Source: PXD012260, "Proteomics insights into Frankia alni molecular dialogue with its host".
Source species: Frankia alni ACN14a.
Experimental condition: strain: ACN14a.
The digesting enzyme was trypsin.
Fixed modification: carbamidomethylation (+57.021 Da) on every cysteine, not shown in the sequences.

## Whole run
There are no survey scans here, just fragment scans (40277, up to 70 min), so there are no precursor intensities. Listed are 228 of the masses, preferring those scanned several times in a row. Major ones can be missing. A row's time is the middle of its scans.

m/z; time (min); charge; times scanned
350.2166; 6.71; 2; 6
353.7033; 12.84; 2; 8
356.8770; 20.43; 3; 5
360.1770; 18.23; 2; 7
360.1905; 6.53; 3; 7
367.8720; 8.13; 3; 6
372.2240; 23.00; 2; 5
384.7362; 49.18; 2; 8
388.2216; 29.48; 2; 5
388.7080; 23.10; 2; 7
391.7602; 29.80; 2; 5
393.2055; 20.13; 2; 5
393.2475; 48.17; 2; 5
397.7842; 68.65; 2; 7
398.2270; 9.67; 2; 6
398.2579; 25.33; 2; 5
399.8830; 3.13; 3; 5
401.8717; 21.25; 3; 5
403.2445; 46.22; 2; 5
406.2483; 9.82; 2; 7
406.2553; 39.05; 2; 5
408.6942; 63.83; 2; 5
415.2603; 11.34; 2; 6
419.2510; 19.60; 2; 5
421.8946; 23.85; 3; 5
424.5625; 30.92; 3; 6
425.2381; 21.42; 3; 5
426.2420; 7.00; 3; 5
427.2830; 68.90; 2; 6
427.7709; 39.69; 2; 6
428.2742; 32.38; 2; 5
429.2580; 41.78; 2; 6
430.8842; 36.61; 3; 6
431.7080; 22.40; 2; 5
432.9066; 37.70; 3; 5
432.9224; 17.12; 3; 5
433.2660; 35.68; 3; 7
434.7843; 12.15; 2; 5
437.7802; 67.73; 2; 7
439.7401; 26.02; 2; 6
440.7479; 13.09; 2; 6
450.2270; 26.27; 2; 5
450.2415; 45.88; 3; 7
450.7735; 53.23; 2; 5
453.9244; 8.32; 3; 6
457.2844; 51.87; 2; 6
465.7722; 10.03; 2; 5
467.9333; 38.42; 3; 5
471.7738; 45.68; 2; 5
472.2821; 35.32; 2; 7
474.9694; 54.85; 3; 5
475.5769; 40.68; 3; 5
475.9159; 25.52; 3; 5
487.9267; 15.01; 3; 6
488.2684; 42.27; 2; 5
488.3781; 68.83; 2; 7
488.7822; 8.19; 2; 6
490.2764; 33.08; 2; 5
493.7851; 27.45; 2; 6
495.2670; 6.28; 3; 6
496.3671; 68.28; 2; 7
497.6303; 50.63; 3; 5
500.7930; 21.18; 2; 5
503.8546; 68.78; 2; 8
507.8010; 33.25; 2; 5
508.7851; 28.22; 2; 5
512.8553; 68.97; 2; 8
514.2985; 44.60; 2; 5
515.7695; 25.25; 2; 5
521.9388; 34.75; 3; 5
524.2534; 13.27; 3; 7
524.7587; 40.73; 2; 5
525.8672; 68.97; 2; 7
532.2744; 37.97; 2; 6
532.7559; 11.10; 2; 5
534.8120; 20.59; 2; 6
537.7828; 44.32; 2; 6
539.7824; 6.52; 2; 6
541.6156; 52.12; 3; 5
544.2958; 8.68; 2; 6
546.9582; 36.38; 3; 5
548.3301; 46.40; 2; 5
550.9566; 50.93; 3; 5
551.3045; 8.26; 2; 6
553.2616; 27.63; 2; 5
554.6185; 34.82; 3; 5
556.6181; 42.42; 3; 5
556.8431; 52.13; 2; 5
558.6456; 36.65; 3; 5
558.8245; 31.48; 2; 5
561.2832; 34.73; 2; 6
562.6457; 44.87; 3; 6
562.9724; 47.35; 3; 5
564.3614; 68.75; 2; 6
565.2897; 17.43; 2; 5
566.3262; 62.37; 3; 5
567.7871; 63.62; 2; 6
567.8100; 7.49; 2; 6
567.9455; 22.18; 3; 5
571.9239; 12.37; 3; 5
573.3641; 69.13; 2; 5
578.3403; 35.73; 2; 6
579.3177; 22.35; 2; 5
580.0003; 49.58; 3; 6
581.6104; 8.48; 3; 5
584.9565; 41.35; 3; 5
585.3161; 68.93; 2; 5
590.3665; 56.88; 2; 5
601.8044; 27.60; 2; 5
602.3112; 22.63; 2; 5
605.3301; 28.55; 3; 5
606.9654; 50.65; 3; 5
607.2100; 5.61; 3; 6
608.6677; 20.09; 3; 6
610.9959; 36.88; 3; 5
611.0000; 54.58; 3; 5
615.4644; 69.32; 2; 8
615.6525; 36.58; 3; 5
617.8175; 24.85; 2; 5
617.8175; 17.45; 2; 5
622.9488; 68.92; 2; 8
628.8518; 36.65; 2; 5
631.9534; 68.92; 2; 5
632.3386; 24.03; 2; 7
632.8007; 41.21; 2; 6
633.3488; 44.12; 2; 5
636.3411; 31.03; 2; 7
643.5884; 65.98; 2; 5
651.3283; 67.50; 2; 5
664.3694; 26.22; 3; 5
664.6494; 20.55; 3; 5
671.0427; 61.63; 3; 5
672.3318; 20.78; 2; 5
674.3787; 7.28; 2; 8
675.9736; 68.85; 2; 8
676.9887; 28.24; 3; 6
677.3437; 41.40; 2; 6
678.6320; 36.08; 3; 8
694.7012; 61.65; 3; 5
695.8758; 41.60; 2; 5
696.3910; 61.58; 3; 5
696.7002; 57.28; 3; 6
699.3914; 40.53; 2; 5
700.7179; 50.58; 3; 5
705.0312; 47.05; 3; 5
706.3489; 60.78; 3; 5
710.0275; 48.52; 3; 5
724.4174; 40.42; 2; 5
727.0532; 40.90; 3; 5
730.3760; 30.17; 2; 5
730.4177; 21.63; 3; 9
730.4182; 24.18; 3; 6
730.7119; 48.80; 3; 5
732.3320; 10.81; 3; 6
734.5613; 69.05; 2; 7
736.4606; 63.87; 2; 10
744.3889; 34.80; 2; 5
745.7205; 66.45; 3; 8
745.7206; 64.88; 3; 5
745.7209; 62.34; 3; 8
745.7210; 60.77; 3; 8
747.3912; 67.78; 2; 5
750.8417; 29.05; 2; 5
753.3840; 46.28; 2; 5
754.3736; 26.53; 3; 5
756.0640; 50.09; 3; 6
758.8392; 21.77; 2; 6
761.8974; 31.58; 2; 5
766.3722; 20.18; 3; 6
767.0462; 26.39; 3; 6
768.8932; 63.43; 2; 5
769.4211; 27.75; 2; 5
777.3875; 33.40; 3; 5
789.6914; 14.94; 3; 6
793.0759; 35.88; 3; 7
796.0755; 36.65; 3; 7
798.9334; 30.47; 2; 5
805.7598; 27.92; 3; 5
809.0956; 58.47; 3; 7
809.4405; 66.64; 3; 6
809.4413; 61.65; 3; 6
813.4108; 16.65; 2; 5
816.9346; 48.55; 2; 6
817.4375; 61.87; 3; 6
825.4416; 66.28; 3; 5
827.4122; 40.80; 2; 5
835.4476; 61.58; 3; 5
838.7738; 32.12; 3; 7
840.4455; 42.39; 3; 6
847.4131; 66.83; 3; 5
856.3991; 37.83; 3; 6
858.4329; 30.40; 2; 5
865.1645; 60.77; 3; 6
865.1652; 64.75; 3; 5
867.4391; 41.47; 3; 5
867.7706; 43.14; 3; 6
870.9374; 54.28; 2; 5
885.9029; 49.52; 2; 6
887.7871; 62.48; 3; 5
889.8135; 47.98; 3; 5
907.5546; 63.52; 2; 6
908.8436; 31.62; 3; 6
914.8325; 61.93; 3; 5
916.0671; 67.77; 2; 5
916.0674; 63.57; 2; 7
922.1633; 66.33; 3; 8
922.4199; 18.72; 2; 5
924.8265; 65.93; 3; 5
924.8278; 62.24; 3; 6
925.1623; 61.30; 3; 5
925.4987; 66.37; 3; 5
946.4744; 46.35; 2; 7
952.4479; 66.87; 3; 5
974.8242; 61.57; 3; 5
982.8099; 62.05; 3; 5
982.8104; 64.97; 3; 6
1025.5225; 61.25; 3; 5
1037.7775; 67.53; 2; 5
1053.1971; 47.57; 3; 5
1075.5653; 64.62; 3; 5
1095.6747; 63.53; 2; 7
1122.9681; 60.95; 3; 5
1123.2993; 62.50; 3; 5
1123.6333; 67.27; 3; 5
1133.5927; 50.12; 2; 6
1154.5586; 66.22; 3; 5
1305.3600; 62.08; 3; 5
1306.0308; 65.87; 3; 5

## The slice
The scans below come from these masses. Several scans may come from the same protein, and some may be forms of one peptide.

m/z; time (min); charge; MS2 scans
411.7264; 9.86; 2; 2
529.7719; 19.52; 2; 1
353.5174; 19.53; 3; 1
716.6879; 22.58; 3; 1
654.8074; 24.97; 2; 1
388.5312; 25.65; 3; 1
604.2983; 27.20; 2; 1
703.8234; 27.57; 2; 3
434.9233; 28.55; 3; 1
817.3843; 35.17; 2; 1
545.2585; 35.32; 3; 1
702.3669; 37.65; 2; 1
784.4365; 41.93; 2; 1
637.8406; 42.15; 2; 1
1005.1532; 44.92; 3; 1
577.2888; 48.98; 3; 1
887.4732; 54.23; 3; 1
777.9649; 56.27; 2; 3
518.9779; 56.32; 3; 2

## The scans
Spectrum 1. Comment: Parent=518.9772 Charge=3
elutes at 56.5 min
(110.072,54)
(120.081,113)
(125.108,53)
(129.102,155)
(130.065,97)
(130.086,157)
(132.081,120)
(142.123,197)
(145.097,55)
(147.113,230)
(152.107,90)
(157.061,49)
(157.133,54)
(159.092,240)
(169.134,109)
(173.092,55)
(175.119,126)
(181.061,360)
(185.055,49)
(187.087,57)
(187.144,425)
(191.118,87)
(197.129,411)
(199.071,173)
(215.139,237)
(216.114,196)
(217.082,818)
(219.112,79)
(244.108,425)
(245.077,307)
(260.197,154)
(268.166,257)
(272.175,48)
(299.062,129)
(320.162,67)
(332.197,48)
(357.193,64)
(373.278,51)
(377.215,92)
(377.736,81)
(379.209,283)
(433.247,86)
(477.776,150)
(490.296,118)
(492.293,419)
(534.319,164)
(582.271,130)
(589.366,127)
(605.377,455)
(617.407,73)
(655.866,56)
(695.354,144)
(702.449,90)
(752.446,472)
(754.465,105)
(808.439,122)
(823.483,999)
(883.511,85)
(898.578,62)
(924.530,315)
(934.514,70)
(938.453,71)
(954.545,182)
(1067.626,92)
Top candidate: GTSLQGLPVIVLTTR, probability 0.90
Source protein: Nitroreductase (FRAAL1613, Q0RQA8)
Explained peaks: [(175.119, "y1"), (377.215, "y3"), (490.296, "y4"), (589.366, "y5"), (702.449, "y6"), (898.578, "y8")]
Further peaks fit a co-eluting peptide: DEGWLAEHMLILK/3 at m/z 518.94, with y1 147.113, b2 245.077, y2 260.197, y3 373.278, y5 617.407, y6 754.465, y7 883.511, y8 954.545, y9 1067.626

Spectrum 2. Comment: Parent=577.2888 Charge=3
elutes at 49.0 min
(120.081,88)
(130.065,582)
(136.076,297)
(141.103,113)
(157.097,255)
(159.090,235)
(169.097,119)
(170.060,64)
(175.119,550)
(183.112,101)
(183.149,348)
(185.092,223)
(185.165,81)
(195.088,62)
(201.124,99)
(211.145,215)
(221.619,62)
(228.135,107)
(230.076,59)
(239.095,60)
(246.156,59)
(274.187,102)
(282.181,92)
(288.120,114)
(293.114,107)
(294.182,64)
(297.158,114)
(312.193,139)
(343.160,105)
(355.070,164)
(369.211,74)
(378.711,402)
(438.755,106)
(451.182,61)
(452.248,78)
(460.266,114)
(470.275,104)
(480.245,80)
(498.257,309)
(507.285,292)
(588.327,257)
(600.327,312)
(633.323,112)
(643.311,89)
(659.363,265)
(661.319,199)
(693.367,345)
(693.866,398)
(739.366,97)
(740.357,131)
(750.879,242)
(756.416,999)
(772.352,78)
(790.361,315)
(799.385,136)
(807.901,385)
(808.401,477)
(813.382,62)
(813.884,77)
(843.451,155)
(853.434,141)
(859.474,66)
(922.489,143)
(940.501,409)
Top candidate: PLTGEYEPSPAQWVR, probability 0.99
Source protein: Nitroreductase (FRAAL1613, Q0RQA8)
Explained peaks: [(136.076, "immonium Y"), (141.103, "internal-PA-CO"), (157.097, "internal-PS-CO"), (159.090, "immonium W"), (169.097, "internal-PA"), (175.119, "y1"), (183.149, "a2"), (185.092, "internal-PS"), (211.145, "b2"), (274.187, "y2"), (288.120, "internal-TGE"), (293.114, "internal-EY"), (294.182, "b3-H2O"), (297.158, "internal-PAQ"), (312.193, "b3"), (369.211, "b4"), (378.711, "y6++"), (451.182, "internal-TGEY"), (460.266, "y3"), (480.245, "b5-H2O"), (498.257, "b5"), (588.327, "y4"), (633.323, "a6"), (643.311, "b6-H2O"), (659.363, "y5"), (661.319, "b6"), (756.416, "y6"), (772.352, "b7-H2O"), (790.361, "b7"), (807.901, "y14-H2O++"), (808.401, "y14-H2O++ isotope"), (843.451, "y7"), (922.489, "y8-H2O"), (940.501, "y8")]

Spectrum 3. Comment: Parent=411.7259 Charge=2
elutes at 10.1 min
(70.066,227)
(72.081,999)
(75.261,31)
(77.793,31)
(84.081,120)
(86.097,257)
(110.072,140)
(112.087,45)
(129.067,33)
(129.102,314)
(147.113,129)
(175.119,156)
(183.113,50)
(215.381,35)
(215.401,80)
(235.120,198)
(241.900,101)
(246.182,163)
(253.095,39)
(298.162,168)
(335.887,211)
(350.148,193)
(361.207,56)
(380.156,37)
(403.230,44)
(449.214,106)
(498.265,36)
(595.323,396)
Top candidate: AGVPHDVK, probability 0.99
Source protein: Carboxymethylenebutenolidase (Dienelactone hydrolase) (DLH) (FRAAL4887, Q0RG61)
Explained peaks: [(70.066, "immonium P"), (72.081, "immonium V"), (84.081, "immonium K-NH3"), (110.072, "immonium H"), (129.067, "b2"), (129.102, "y1-H2O"), (147.113, "y1"), (235.120, "internal-PH"), (246.182, "y2"), (253.095, "internal-HD"), (298.162, "y5++"), (350.148, "internal-PHD"), (361.207, "y3"), (449.214, "internal-VPHD"), (498.265, "y4"), (595.323, "y5")]

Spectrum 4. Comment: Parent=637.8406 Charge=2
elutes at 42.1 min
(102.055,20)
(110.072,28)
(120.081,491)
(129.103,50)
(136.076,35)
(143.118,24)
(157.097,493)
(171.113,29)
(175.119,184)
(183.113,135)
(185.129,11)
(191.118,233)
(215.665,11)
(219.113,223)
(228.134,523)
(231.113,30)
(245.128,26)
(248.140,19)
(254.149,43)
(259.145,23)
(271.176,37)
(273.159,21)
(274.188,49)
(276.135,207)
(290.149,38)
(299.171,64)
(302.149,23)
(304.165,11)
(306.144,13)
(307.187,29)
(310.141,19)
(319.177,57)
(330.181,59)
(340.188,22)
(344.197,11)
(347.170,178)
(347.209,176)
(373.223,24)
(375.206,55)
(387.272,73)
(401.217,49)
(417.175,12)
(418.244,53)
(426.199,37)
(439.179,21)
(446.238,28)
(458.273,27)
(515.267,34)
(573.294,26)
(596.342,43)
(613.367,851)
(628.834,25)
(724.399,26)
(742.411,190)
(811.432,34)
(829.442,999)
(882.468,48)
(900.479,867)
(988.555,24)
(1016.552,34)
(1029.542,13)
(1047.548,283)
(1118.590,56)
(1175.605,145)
Top candidate: VGAFASEPELVR, probability 0.99
Source protein: Aminopyrimidine aminohydrolase (FRAAL1555, Q0RQG4)
Explained peaks: [(102.055, "immonium E"), (120.081, "immonium F"), (129.103, "a2"), (157.097, "b2"), (175.119, "y1"), (191.118, "internal-AF-CO"), (219.113, "internal-AF"), (228.134, "b3"), (274.188, "y2"), (276.135, "internal-GAF"), (290.149, "internal-AFA"), (306.144, "internal-FAS"), (340.188, "internal-PEL"), (347.170, "internal-GAFA"), (347.209, "a4"), (375.206, "b4"), (387.272, "y3"), (418.244, "a5"), (446.238, "b5"), (515.267, "b6-H2O"), (596.342, "y5-NH3"), (613.367, "y5"), (628.834, "parent-H2O++"), (724.399, "y6-H2O"), (742.411, "y6"), (811.432, "y7-H2O"), (829.442, "y7"), (882.468, "y8-H2O"), (900.479, "y8"), (1029.542, "y9-H2O"), (1047.548, "y9"), (1118.590, "y10"), (1175.605, "y11")]

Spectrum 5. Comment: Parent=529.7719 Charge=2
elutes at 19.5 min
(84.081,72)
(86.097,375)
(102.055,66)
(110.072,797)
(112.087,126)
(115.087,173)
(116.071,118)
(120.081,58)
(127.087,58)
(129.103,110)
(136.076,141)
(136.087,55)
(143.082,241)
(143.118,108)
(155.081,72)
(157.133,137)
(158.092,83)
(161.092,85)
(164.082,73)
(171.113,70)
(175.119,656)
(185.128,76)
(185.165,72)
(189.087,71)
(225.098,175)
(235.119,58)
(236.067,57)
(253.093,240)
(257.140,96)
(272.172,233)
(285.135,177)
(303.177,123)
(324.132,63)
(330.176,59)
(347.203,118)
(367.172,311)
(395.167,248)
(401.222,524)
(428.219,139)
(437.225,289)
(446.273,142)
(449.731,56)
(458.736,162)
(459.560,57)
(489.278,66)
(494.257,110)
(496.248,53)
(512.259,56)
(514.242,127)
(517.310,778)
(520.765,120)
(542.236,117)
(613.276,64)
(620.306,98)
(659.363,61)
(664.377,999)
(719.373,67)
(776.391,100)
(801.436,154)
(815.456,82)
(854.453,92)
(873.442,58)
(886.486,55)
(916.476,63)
Top candidate: AADHFAVTAR, probability 0.99
Source protein: Aminopyrimidine aminohydrolase (FRAAL1555, Q0RQG4)
Explained peaks: [(110.072, "immonium H"), (112.087, "immonium R-NH3"), (115.087, "a2"), (120.081, "immonium F"), (143.082, "b2"), (143.118, "internal-AV-CO"), (158.092, "y1-NH3"), (171.113, "internal-AV"), (175.119, "y1"), (225.098, "internal-DH-CO"), (253.093, "internal-DH"), (257.140, "internal-HF-CO"), (285.135, "internal-HF"), (324.132, "internal-ADH"), (330.176, "y3-NH3"), (347.203, "y3"), (367.172, "a4"), (395.167, "b4"), (401.222, "y7++"), (446.273, "y4"), (449.731, "y8-H2O++"), (458.736, "y8++"), (494.257, "y9++"), (514.242, "a5"), (517.310, "y5"), (520.765, "parent-H2O++"), (542.236, "b5"), (613.276, "b6"), (664.377, "y6"), (801.436, "y7")]

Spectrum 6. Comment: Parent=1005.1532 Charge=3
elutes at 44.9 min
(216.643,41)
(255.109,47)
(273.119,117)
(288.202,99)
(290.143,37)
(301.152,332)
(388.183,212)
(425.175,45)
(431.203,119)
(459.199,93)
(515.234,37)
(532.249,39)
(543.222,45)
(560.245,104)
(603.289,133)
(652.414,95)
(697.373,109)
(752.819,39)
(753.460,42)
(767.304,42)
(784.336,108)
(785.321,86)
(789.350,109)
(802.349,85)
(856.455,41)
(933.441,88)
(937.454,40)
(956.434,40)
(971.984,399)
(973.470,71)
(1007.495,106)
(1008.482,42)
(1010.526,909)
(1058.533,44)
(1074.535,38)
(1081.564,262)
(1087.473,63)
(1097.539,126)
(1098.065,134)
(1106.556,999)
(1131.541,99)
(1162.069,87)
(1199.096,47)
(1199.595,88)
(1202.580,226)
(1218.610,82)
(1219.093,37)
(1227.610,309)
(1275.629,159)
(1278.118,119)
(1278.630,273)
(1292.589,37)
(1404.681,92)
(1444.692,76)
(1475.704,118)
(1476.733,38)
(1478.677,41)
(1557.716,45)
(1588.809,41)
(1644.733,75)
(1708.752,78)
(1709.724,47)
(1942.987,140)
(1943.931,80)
Top candidate: GTNWTGGQPTAPEQLAEGHAPGPGEIAVDR, probability 0.99
Source protein: ABC transport system integral membrane protein (FRAAL2863, Q0RLU7)
Explained peaks: [(255.109, "b3-H2O"), (273.119, "b3"), (290.143, "y2"), (431.203, "a4"), (459.199, "b4"), (532.249, "a5"), (543.222, "b5-NH3"), (560.245, "b5"), (784.336, "b8-H2O"), (785.321, "b8-NH3"), (802.349, "b8"), (856.455, "y8"), (971.984, "y19++"), (1007.495, "y20++"), (1010.526, "y10"), (1081.564, "y11"), (1097.539, "y22-H2O++"), (1106.556, "y22++"), (1162.069, "y23-NH3++"), (1199.096, "y24++"), (1199.595, "y24++ isotope"), (1218.610, "y12"), (1219.093, "y25-NH3++"), (1227.610, "y25++"), (1275.629, "y13"), (1278.118, "y26++"), (1278.630, "y26++ isotope"), (1404.681, "y14"), (1475.704, "y15"), (1588.809, "y16"), (1942.987, "y19")]

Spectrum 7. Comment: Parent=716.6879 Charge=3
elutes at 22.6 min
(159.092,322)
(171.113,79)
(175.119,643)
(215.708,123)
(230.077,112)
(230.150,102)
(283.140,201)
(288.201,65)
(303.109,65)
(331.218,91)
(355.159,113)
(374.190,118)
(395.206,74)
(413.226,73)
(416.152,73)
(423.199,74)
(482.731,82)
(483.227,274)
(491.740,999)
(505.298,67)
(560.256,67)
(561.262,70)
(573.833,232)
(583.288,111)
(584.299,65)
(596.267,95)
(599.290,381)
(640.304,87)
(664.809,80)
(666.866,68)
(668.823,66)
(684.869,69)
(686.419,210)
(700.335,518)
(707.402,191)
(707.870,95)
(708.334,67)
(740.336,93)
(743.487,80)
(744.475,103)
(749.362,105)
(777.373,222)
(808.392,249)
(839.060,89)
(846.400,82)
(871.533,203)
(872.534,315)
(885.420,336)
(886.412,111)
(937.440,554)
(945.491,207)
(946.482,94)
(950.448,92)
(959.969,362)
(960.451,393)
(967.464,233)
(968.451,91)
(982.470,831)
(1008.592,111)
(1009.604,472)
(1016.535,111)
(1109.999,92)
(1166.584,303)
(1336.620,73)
Top candidate: TKPPFPGSPGAEPGQTGETHR, probability 0.90
Source protein: TIR domain-containing protein (FRAAL3938, Q0RIT4)
Explained peaks: [(175.119, "y1"), (230.150, "b2"), (283.140, "internal-PGQ"), (355.159, "internal-PGAE"), (413.226, "y3"), (482.731, "y9-H2O++"), (483.227, "y9-NH3++"), (491.740, "y9++"), (583.288, "internal-PPFPGS"), (599.290, "y5"), (640.304, "y19+++"), (668.823, "y13++"), (700.335, "y6"), (885.420, "y8"), (959.969, "y19++"), (982.470, "y9"), (1166.584, "b12"), (1336.620, "y13")]

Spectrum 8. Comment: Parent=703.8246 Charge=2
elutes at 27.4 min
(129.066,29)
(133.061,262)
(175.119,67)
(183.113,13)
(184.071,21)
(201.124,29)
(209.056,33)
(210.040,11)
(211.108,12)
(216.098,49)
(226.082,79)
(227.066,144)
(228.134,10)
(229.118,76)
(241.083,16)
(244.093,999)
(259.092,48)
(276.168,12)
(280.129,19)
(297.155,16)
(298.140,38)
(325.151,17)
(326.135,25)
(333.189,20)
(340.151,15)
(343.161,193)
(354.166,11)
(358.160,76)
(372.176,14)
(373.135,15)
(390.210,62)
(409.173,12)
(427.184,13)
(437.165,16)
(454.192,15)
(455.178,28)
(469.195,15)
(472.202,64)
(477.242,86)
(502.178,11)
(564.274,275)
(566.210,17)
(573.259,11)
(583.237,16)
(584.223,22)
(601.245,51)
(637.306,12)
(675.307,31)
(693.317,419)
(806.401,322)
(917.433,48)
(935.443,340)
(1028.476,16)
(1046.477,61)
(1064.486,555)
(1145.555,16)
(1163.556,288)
Top candidate: DQVEEIESSGGTR, probability 0.99
Source protein: Nitroreductase (FRAAL1613, Q0RQA8)
Explained peaks: [(175.119, "y1"), (201.124, "internal-VE-CO"), (211.108, "internal-VE-H2O"), (216.098, "a2"), (226.082, "b2-H2O"), (227.066, "b2-NH3"), (228.134, "internal-QV"), (229.118, "internal-VE"), (241.083, "internal-EE-H2O"), (244.093, "b2"), (259.092, "internal-EE"), (276.168, "y2"), (325.151, "b3-H2O"), (326.135, "b3-NH3"), (333.189, "y3"), (340.151, "internal-VEE-H2O"), (343.161, "b3"), (354.166, "internal-EEI-H2O"), (358.160, "internal-VEE"), (372.176, "internal-EEI"), (390.210, "y4"), (454.192, "b4-H2O"), (455.178, "b4-NH3"), (472.202, "b4"), (477.242, "y5"), (564.274, "y6"), (583.237, "b5-H2O"), (584.223, "b5-NH3"), (601.245, "b5"), (637.306, "y12-H2O++"), (675.307, "y7-H2O"), (693.317, "y7"), (806.401, "y8"), (917.433, "y9-H2O"), (935.443, "y9"), (1046.477, "y10-H2O"), (1064.486, "y10"), (1163.556, "y11")]

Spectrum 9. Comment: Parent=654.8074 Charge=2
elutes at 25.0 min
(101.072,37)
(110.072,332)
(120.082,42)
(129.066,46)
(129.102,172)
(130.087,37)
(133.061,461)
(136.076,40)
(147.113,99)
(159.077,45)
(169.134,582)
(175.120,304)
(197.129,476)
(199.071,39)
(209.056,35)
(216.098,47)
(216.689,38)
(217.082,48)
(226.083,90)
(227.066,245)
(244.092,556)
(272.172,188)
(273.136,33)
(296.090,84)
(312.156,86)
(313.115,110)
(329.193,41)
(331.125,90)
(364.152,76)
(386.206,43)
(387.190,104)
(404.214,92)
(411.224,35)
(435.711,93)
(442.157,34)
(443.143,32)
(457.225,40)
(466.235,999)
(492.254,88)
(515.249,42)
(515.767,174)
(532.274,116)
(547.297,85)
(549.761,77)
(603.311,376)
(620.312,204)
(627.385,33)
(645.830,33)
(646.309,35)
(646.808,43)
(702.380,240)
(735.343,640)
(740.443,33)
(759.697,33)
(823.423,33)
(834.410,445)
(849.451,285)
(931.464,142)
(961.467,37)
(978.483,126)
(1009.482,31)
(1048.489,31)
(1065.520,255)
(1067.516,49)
Top candidate: DQSEFVAQQEK, probability 0.99
Source protein: ABC transport system integral membrane protein (FRAAL2863, Q0RLU7)
Explained peaks: [(101.072, "immonium Q"), (120.082, "immonium F"), (129.102, "y1-H2O"), (130.087, "y1-NH3"), (147.113, "y1"), (216.098, "a2"), (226.083, "b2-H2O"), (227.066, "b2-NH3"), (244.092, "b2"), (313.115, "b3-H2O"), (331.125, "b3"), (364.152, "internal-SEF"), (386.206, "y3-H2O"), (387.190, "y3-NH3"), (404.214, "y3"), (442.157, "b4-H2O"), (443.143, "b4-NH3"), (515.249, "y4-NH3"), (532.274, "y4"), (603.311, "y5"), (702.380, "y6"), (849.451, "y7"), (961.467, "y8-NH3"), (978.483, "y8"), (1048.489, "y9-NH3"), (1065.520, "y9")]

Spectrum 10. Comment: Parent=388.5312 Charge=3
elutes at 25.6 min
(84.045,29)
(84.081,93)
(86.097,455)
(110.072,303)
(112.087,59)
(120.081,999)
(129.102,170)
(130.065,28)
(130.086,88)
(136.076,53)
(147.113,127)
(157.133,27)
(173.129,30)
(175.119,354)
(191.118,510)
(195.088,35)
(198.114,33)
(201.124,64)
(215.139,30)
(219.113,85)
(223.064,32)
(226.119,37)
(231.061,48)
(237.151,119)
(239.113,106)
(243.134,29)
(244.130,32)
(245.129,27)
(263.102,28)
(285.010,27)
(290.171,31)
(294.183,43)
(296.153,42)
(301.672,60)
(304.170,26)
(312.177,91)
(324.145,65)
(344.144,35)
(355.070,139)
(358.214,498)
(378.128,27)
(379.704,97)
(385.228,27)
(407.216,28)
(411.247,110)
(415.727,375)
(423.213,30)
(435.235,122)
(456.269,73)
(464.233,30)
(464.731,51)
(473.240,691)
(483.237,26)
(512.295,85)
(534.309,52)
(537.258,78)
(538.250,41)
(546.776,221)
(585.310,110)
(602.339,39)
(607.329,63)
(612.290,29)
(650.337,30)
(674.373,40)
Top candidate: AFDDIEAARR, probability 0.99
Source protein: Carboxymethylenebutenolidase (Dienelactone hydrolase) (DLH) (FRAAL4887, Q0RG61)
Explained peaks: [(84.045, "immonium E-H2O"), (86.097, "immonium L/I"), (112.087, "immonium R-NH3"), (120.081, "immonium F"), (175.119, "y1"), (191.118, "a2"), (215.139, "internal-IE-CO"), (219.113, "b2"), (231.061, "internal-DD"), (237.151, "y4++"), (243.134, "internal-IE"), (263.102, "internal-FD"), (301.672, "y5++"), (344.144, "internal-DDI"), (358.214, "y6++"), (378.128, "internal-FDD"), (385.228, "y3-NH3"), (407.216, "y7-NH3++"), (415.727, "y7++"), (456.269, "y4-NH3"), (464.233, "y8-H2O++"), (464.731, "y8-NH3++"), (473.240, "y8++"), (546.776, "y9++"), (585.310, "y5-NH3"), (602.339, "y5")]

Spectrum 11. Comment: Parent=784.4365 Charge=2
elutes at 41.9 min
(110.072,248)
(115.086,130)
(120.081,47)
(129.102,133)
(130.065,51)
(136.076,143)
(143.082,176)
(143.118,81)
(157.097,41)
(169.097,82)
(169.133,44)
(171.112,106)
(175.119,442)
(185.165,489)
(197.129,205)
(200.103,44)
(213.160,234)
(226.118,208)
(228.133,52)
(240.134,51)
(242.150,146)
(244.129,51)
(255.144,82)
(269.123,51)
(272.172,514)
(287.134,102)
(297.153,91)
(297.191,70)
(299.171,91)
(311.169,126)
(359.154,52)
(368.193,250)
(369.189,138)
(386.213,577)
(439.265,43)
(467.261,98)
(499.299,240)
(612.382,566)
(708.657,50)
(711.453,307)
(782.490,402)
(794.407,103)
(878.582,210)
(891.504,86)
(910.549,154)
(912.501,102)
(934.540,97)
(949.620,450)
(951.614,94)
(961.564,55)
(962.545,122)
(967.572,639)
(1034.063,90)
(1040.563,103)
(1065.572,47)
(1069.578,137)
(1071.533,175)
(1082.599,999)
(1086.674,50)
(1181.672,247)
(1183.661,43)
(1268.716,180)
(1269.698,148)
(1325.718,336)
Top candidate: AAVGSVDGQAVLINPR selected as M+1, probability 0.99
Source protein: ABC transport system integral membrane protein (FRAAL2863, Q0RLU7)
Explained peaks: [(115.086, "a2"), (129.102, "internal-VG-CO"), (143.082, "b2"), (143.118, "internal-AV-CO"), (157.097, "internal-VG"), (171.112, "internal-AV"), (175.119, "y1"), (185.165, "internal-VL-CO"), (200.103, "internal-QA"), (213.160, "internal-VL"), (226.118, "internal-VGS-H2O"), (228.133, "internal-IN"), (242.150, "b3"), (244.129, "internal-VGS"), (255.144, "y2-NH3"), (272.172, "y2"), (299.171, "b4"), (359.154, "internal-GSVD"), (368.193, "b5-H2O"), (369.189, "y3-NH3"), (386.213, "y3"), (467.261, "b6-H2O"), (499.299, "y4"), (612.382, "y5"), (711.453, "y6"), (782.490, "y7"), (910.549, "y8"), (967.572, "y9"), (1065.572, "y10-NH3"), (1082.599, "y10"), (1325.718, "y13")]

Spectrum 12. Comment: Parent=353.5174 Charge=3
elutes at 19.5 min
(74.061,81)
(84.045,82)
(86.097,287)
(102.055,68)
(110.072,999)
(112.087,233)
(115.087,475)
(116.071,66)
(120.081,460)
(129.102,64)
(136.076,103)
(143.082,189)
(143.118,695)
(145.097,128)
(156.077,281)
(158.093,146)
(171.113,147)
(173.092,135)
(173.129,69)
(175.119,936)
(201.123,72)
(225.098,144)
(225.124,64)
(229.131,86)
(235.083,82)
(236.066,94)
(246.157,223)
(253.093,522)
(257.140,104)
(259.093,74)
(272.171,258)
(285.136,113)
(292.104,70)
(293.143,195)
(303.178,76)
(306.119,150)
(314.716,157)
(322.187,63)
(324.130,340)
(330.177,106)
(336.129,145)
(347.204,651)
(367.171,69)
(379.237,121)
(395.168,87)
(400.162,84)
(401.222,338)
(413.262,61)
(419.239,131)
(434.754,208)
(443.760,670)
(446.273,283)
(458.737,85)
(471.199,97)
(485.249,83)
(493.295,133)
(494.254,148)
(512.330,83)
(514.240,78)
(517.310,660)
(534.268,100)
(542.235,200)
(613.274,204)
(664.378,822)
The same neutral mass as scan 5, in a different charge state and at about the same time. Shared peaks include that scan's y1, y3, y4, y5, y6, y7++, y8++ and y9++.
Top candidate: AADHFAVTAR, probability 0.99
Source protein: Aminopyrimidine aminohydrolase (FRAAL1555, Q0RQG4)
Explained peaks: [(74.061, "immonium T"), (110.072, "immonium H"), (112.087, "immonium R-NH3"), (115.087, "a2"), (120.081, "immonium F"), (143.082, "b2"), (143.118, "internal-AV-CO"), (145.097, "internal-TA-CO"), (158.093, "y1-NH3"), (171.113, "internal-AV"), (173.092, "internal-TA"), (173.129, "internal-VT-CO"), (175.119, "y1"), (201.123, "internal-VT"), (225.098, "internal-DH-CO"), (229.131, "y2-NH3"), (246.157, "y2"), (253.093, "internal-DH"), (257.140, "internal-HF-CO"), (285.136, "internal-HF"), (324.130, "internal-ADH"), (330.177, "y3-NH3"), (347.204, "y3"), (367.171, "a4"), (395.168, "b4"), (400.162, "internal-DHF"), (401.222, "y7++"), (446.273, "y4"), (458.737, "y8++"), (471.199, "internal-ADHF"), (485.249, "y9-H2O++"), (494.254, "y9++"), (514.240, "a5"), (517.310, "y5"), (542.235, "b5"), (613.274, "b6"), (664.378, "y6")]

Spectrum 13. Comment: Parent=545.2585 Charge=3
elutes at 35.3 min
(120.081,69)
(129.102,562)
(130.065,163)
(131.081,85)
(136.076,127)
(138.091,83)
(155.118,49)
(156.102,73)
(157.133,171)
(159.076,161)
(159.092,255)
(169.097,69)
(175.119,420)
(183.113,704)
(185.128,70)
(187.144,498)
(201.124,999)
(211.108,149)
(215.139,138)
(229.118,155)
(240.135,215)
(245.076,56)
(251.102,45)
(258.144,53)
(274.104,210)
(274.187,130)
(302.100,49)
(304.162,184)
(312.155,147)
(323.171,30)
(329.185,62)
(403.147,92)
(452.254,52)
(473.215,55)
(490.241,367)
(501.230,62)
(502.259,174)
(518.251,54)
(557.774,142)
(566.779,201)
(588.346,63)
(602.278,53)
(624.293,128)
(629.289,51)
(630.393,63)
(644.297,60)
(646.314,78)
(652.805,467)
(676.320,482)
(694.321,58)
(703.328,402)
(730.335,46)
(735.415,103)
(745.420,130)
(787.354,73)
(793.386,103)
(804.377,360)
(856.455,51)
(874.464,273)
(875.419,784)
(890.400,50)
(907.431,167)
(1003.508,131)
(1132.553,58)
Top candidate: EVTGDEKAQWWER, probability 0.99
Source protein: Nitroreductase (FRAAL1613, Q0RQA8)
Explained peaks: [(131.081, "internal-TG-CO"), (159.076, "internal-TG"), (159.092, "immonium W"), (175.119, "y1"), (201.124, "a2"), (211.108, "b2-H2O"), (229.118, "b2"), (240.135, "internal-EK-H2O"), (245.076, "internal-DE"), (258.144, "internal-EK"), (274.104, "internal-TGD"), (302.100, "internal-GDE"), (304.162, "y2"), (312.155, "b3-H2O"), (403.147, "internal-TGDE"), (473.215, "y3-NH3"), (490.241, "y3"), (502.259, "y7++"), (557.774, "y8-H2O++"), (566.779, "y8++"), (624.293, "y9++"), (644.297, "y10-NH3++"), (652.805, "y10++"), (676.320, "y4"), (694.321, "y11-H2O++"), (703.328, "y11++"), (730.335, "b12++"), (787.354, "y5-NH3"), (804.377, "y5"), (875.419, "y6"), (1003.508, "y7"), (1132.553, "y8")]

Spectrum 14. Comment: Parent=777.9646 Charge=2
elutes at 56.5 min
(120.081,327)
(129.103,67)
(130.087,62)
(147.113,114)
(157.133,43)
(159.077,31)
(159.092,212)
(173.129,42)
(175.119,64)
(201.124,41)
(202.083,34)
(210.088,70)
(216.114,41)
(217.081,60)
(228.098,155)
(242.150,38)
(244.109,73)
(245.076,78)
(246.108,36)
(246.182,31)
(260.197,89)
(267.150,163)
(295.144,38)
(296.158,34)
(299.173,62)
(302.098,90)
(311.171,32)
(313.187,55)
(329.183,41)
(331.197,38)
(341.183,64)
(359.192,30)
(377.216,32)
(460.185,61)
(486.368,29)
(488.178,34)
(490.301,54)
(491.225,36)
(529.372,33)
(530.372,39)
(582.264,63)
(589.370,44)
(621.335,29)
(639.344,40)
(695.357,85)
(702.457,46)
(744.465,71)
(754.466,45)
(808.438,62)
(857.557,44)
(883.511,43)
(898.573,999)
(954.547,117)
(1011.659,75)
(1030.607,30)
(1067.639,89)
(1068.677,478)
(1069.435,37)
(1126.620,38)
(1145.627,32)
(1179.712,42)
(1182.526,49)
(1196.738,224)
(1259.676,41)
The same neutral mass as scan 1, in a different charge state and at about the same time. The peaks in common include scan 1's y1, y3, y4, y5, y6 and y8.
Top candidate: GTSLQGLPVIVLTTR, probability 0.99
Source protein: Nitroreductase (FRAAL1613, Q0RQA8)
Explained peaks: [(159.077, "b2"), (173.129, "internal-SL-CO"), (175.119, "y1"), (201.124, "internal-SL"), (228.098, "b3-H2O"), (242.150, "internal-LQ"), (246.108, "b3"), (299.173, "internal-LQG"), (311.171, "internal-SLQ-H2O"), (329.183, "internal-SLQ"), (331.197, "a4"), (341.183, "b4-H2O"), (359.192, "b4"), (377.216, "y3"), (490.301, "y4"), (589.370, "y5"), (639.344, "b7-H2O"), (702.457, "y6"), (898.573, "y8"), (1011.659, "y9"), (1068.677, "y10"), (1179.712, "y11-NH3"), (1196.738, "y11")]

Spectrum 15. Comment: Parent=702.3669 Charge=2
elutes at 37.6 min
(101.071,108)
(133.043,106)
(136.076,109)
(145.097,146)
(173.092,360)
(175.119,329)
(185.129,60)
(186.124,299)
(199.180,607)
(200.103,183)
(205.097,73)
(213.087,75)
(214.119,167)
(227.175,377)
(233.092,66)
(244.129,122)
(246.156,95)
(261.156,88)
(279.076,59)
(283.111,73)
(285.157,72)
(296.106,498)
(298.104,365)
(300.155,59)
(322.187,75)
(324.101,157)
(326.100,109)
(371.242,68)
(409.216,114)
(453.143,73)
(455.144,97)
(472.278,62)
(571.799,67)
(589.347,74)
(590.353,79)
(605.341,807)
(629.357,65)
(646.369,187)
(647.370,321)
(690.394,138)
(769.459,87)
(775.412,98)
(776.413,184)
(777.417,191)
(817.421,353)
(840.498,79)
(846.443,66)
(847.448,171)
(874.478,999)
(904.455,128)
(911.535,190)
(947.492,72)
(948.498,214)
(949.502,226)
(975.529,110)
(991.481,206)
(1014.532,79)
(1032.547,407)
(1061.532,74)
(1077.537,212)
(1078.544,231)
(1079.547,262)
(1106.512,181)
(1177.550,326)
Top candidate: TAAQGTPSPLFSAR, probability 0.99
Source protein: Aminopyrimidine aminohydrolase (FRAAL1555, Q0RQG4)
Explained peaks: [(101.071, "immonium Q"), (145.097, "a2"), (173.092, "b2"), (175.119, "y1"), (244.129, "b3"), (246.156, "y2"), (571.799, "y11-H2O++"), (690.394, "y6"), (874.478, "y8"), (975.529, "y9"), (1014.532, "y10-H2O"), (1032.547, "y10")]
Further peaks fit a co-eluting peptide: LLADSSPDPVYAR/2 at m/z 702.36, with b2 227.175, y3 409.216, y5 605.341, y7 817.421, y8 904.455, y9 991.481, y10 1106.512, y11 1177.550

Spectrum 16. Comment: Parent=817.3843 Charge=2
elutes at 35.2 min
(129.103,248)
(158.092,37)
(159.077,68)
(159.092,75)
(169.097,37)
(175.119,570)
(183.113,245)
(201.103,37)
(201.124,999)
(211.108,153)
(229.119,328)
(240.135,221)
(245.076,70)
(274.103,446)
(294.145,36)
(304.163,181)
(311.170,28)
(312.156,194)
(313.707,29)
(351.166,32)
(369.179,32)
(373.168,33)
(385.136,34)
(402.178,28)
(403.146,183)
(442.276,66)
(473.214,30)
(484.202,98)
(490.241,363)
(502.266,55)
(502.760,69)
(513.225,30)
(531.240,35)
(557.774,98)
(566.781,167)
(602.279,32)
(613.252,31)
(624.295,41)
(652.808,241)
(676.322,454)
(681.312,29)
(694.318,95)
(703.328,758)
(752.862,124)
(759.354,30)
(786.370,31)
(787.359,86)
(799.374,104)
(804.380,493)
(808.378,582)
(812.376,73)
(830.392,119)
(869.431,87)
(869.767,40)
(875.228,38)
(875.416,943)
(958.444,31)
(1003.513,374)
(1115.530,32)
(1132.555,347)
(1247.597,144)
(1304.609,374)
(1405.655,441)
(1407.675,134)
The same neutral mass as scan 13, at another charge and at about the same time. Recurring here: scan 13's y6, y7, y7++, y8, y8++, y9++, y10++ and y11++.
Top candidate: EVTGDEKAQWWER, probability 0.99
Source protein: Nitroreductase (FRAAL1613, Q0RQA8)
Explained peaks: [(158.092, "y1-NH3"), (159.077, "internal-TG"), (159.092, "immonium W"), (175.119, "y1"), (201.124, "a2"), (211.108, "b2-H2O"), (229.119, "b2"), (245.076, "internal-DE"), (274.103, "internal-TGD"), (304.163, "y2"), (312.156, "b3-H2O"), (369.179, "b4-H2O"), (373.168, "internal-WW"), (403.146, "internal-TGDE"), (473.214, "y3-NH3"), (484.202, "b5-H2O"), (490.241, "y3"), (502.266, "y7++"), (557.774, "y8-H2O++"), (566.781, "y8++"), (613.252, "b6-H2O"), (624.295, "y9++"), (652.808, "y10++"), (676.322, "y4"), (694.318, "y11-H2O++"), (703.328, "y11++"), (752.862, "y12++"), (759.354, "b7"), (786.370, "y5-H2O"), (787.359, "y5-NH3"), (804.380, "y5"), (808.378, "parent-H2O++"), (812.376, "b8-H2O"), (830.392, "b8"), (875.416, "y6"), (958.444, "b9"), (1003.513, "y7"), (1115.530, "y8-NH3"), (1132.555, "y8"), (1247.597, "y9"), (1304.609, "y10"), (1405.655, "y11")]

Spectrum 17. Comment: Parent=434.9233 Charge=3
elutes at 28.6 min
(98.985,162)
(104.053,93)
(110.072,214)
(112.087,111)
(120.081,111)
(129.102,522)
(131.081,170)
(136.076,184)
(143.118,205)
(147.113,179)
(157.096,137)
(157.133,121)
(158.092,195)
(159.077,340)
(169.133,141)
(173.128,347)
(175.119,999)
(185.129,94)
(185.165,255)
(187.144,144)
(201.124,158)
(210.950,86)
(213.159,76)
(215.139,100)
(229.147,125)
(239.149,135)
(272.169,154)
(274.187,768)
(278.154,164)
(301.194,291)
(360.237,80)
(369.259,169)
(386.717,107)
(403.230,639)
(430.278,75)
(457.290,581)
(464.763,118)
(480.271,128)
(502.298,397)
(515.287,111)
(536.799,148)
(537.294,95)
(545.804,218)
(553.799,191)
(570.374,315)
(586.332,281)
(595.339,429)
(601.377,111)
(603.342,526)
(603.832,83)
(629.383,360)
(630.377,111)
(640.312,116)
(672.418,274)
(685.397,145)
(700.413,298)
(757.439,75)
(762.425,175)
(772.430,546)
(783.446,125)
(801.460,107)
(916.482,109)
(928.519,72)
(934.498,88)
Top candidate: IVRPYATVEVR, probability 0.99
Source protein: ABC transport system integral membrane protein (FRAAL2863, Q0RLU7)
Explained peaks: [(112.087, "immonium R-NH3"), (136.076, "immonium Y"), (158.092, "y1-NH3"), (173.128, "internal-TV-CO"), (175.119, "y1"), (185.165, "a2"), (201.124, "internal-TV"), (213.159, "b2"), (274.187, "y2"), (369.259, "b3"), (403.230, "y3"), (502.298, "y4"), (515.287, "b9++"), (536.799, "y9-H2O++"), (537.294, "y9-NH3++"), (545.804, "y9++"), (586.332, "y10-H2O++"), (595.339, "y10++"), (601.377, "a5"), (603.342, "y5"), (629.383, "b5"), (672.418, "a6"), (700.413, "b6"), (783.446, "b7-H2O"), (801.460, "b7"), (916.482, "y8-H2O"), (934.498, "y8")]
Further peaks fit a co-eluting peptide: TGITGVSDLPGKR/3 at m/z 434.25, with b2 159.077, y3 360.237, y4 457.290, y5 570.374, y6 685.397, y7 772.430, y9 928.519

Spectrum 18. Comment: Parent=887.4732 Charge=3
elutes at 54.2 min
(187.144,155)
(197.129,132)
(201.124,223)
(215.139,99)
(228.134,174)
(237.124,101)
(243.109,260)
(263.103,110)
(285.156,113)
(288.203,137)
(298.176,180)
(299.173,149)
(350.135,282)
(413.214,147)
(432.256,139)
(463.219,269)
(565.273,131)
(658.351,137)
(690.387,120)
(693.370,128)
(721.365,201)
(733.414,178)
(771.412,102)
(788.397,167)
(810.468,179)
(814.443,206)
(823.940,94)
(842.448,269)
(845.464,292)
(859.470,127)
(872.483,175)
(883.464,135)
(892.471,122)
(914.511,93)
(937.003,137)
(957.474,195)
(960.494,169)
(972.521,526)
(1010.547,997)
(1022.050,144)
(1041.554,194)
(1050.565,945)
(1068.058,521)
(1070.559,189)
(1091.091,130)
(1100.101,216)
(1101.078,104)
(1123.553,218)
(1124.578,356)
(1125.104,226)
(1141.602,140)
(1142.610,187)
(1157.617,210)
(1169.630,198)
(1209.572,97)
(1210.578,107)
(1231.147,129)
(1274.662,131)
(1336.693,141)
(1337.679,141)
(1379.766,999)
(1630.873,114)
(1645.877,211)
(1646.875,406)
Top candidate: AVNQIDPTSDAGRPPLPASILDSVAR, probability 0.60
Source protein: ABC transport system integral membrane protein (FRAAL2863, Q0RLU7), if the peptide is right
Explained peaks: [(285.156, "b3"), (413.214, "b4"), (432.256, "y4"), (810.468, "y16++"), (859.470, "y17-NH3++"), (1010.547, "y20++"), (1068.058, "y21++")]

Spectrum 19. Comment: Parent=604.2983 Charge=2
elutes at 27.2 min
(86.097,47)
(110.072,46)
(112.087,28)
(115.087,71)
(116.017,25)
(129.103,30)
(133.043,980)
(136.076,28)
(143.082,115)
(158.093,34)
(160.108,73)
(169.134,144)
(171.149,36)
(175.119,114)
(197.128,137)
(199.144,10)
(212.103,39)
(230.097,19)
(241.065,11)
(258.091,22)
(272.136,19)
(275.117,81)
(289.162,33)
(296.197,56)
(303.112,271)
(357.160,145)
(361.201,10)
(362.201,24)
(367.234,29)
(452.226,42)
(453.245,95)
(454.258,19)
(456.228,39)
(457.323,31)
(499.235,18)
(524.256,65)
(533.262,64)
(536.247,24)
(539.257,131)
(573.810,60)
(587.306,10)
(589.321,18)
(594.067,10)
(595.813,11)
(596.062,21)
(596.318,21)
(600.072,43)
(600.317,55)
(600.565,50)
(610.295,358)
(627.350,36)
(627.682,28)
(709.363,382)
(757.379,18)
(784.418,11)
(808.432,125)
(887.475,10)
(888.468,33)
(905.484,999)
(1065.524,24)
Top candidate: AACPVVASYGGR, probability 0.99
Source protein: Carboxymethylenebutenolidase (Dienelactone hydrolase) (DLH) (FRAAL4887, Q0RG61)
Explained peaks: [(112.087, "immonium R-NH3"), (115.087, "a2"), (133.043, "immonium C(cam)"), (136.076, "immonium Y"), (143.082, "b2"), (158.093, "y1-NH3"), (169.134, "internal-PV-CO"), (171.149, "internal-VV-CO"), (175.119, "y1"), (197.128, "internal-PV"), (199.144, "internal-VV"), (230.097, "internal-CP-CO"), (258.091, "internal-CP"), (272.136, "y3-NH3"), (275.117, "a3"), (289.162, "y3"), (296.197, "internal-PVV"), (303.112, "b3"), (357.160, "internal-CPV"), (367.234, "internal-PVVA"), (452.226, "y4"), (453.245, "y9++"), (456.228, "internal-CPVV"), (499.235, "b5"), (524.256, "y10-H2O++"), (533.262, "y10++"), (539.257, "y5"), (610.295, "y6"), (709.363, "y7"), (808.432, "y8"), (887.475, "y9-H2O"), (905.484, "y9"), (1065.524, "y10")]

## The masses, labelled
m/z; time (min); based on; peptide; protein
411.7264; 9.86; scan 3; AGVPHDVK; Carboxymethylenebutenolidase (Dienelactone hydrolase) (DLH) (Q0RG61)
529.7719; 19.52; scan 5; AADHFAVTAR; Aminopyrimidine aminohydrolase (Q0RQG4)
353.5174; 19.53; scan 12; AADHFAVTAR; Aminopyrimidine aminohydrolase (Q0RQG4)
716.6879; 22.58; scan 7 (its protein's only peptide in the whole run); TKPPFPGSPGAEPGQTGETHR; TIR domain-containing protein (Q0RIT4) (rests on one peptide)
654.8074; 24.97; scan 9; DQSEFVAQQEK; ABC transport system integral membrane protein (Q0RLU7)
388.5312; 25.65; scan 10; AFDDIEAARR; Carboxymethylenebutenolidase (Dienelactone hydrolase) (DLH) (Q0RG61)
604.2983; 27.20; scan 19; AACPVVASYGGR; Carboxymethylenebutenolidase (Dienelactone hydrolase) (DLH) (Q0RG61)
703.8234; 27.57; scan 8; DQVEEIESSGGTR; Nitroreductase (Q0RQA8)
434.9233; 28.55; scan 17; IVRPYATVEVR; ABC transport system integral membrane protein (Q0RLU7)
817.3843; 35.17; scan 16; EVTGDEKAQWWER; Nitroreductase (Q0RQA8)
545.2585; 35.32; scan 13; EVTGDEKAQWWER; Nitroreductase (Q0RQA8)
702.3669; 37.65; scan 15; TAAQGTPSPLFSAR; Aminopyrimidine aminohydrolase (Q0RQG4)
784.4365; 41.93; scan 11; AAVGSVDGQAVLINPR selected as M+1; ABC transport system integral membrane protein (Q0RLU7)
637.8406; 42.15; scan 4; VGAFASEPELVR; Aminopyrimidine aminohydrolase (Q0RQG4)
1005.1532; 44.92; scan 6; GTNWTGGQPTAPEQLAEGHAPGPGEIAVDR; ABC transport system integral membrane protein (Q0RLU7)
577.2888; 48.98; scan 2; PLTGEYEPSPAQWVR; Nitroreductase (Q0RQA8)
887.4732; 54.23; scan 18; AVNQIDPTSDAGRPPLPASILDSVAR (uncertain); ABC transport system integral membrane protein (Q0RLU7), if the peptide is right
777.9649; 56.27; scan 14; GTSLQGLPVIVLTTR; Nitroreductase (Q0RQA8)
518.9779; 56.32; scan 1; GTSLQGLPVIVLTTR; Nitroreductase (Q0RQA8)

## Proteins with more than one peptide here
- Scans 1, 2, 8, 13, 14 and 16: 4 peptides of Nitroreductase (FRAAL1613, Q0RQA8). These scans cover residues 2-44 and 105-117 of its 146 residues.
- Scans 3, 10 and 19: 3 peptides of Carboxymethylenebutenolidase (Dienelactone hydrolase) (DLH) (FRAAL4887, Q0RG61). These scans cover residues 108-117, 169-180 and 198-205 of its 262 residues.
- Scans 4, 5, 12 and 15: 3 peptides of Aminopyrimidine aminohydrolase (FRAAL1555, Q0RQG4). These scans cover residues 2-15 and 200-221 of its 238 residues.
- Scans 6, 9, 11 and 17: 4 peptides of ABC transport system integral membrane protein (FRAAL2863, Q0RLU7). These scans cover residues 92-107, 121-150 and 687-708 of its 843 residues. Scan 18 may belong here too.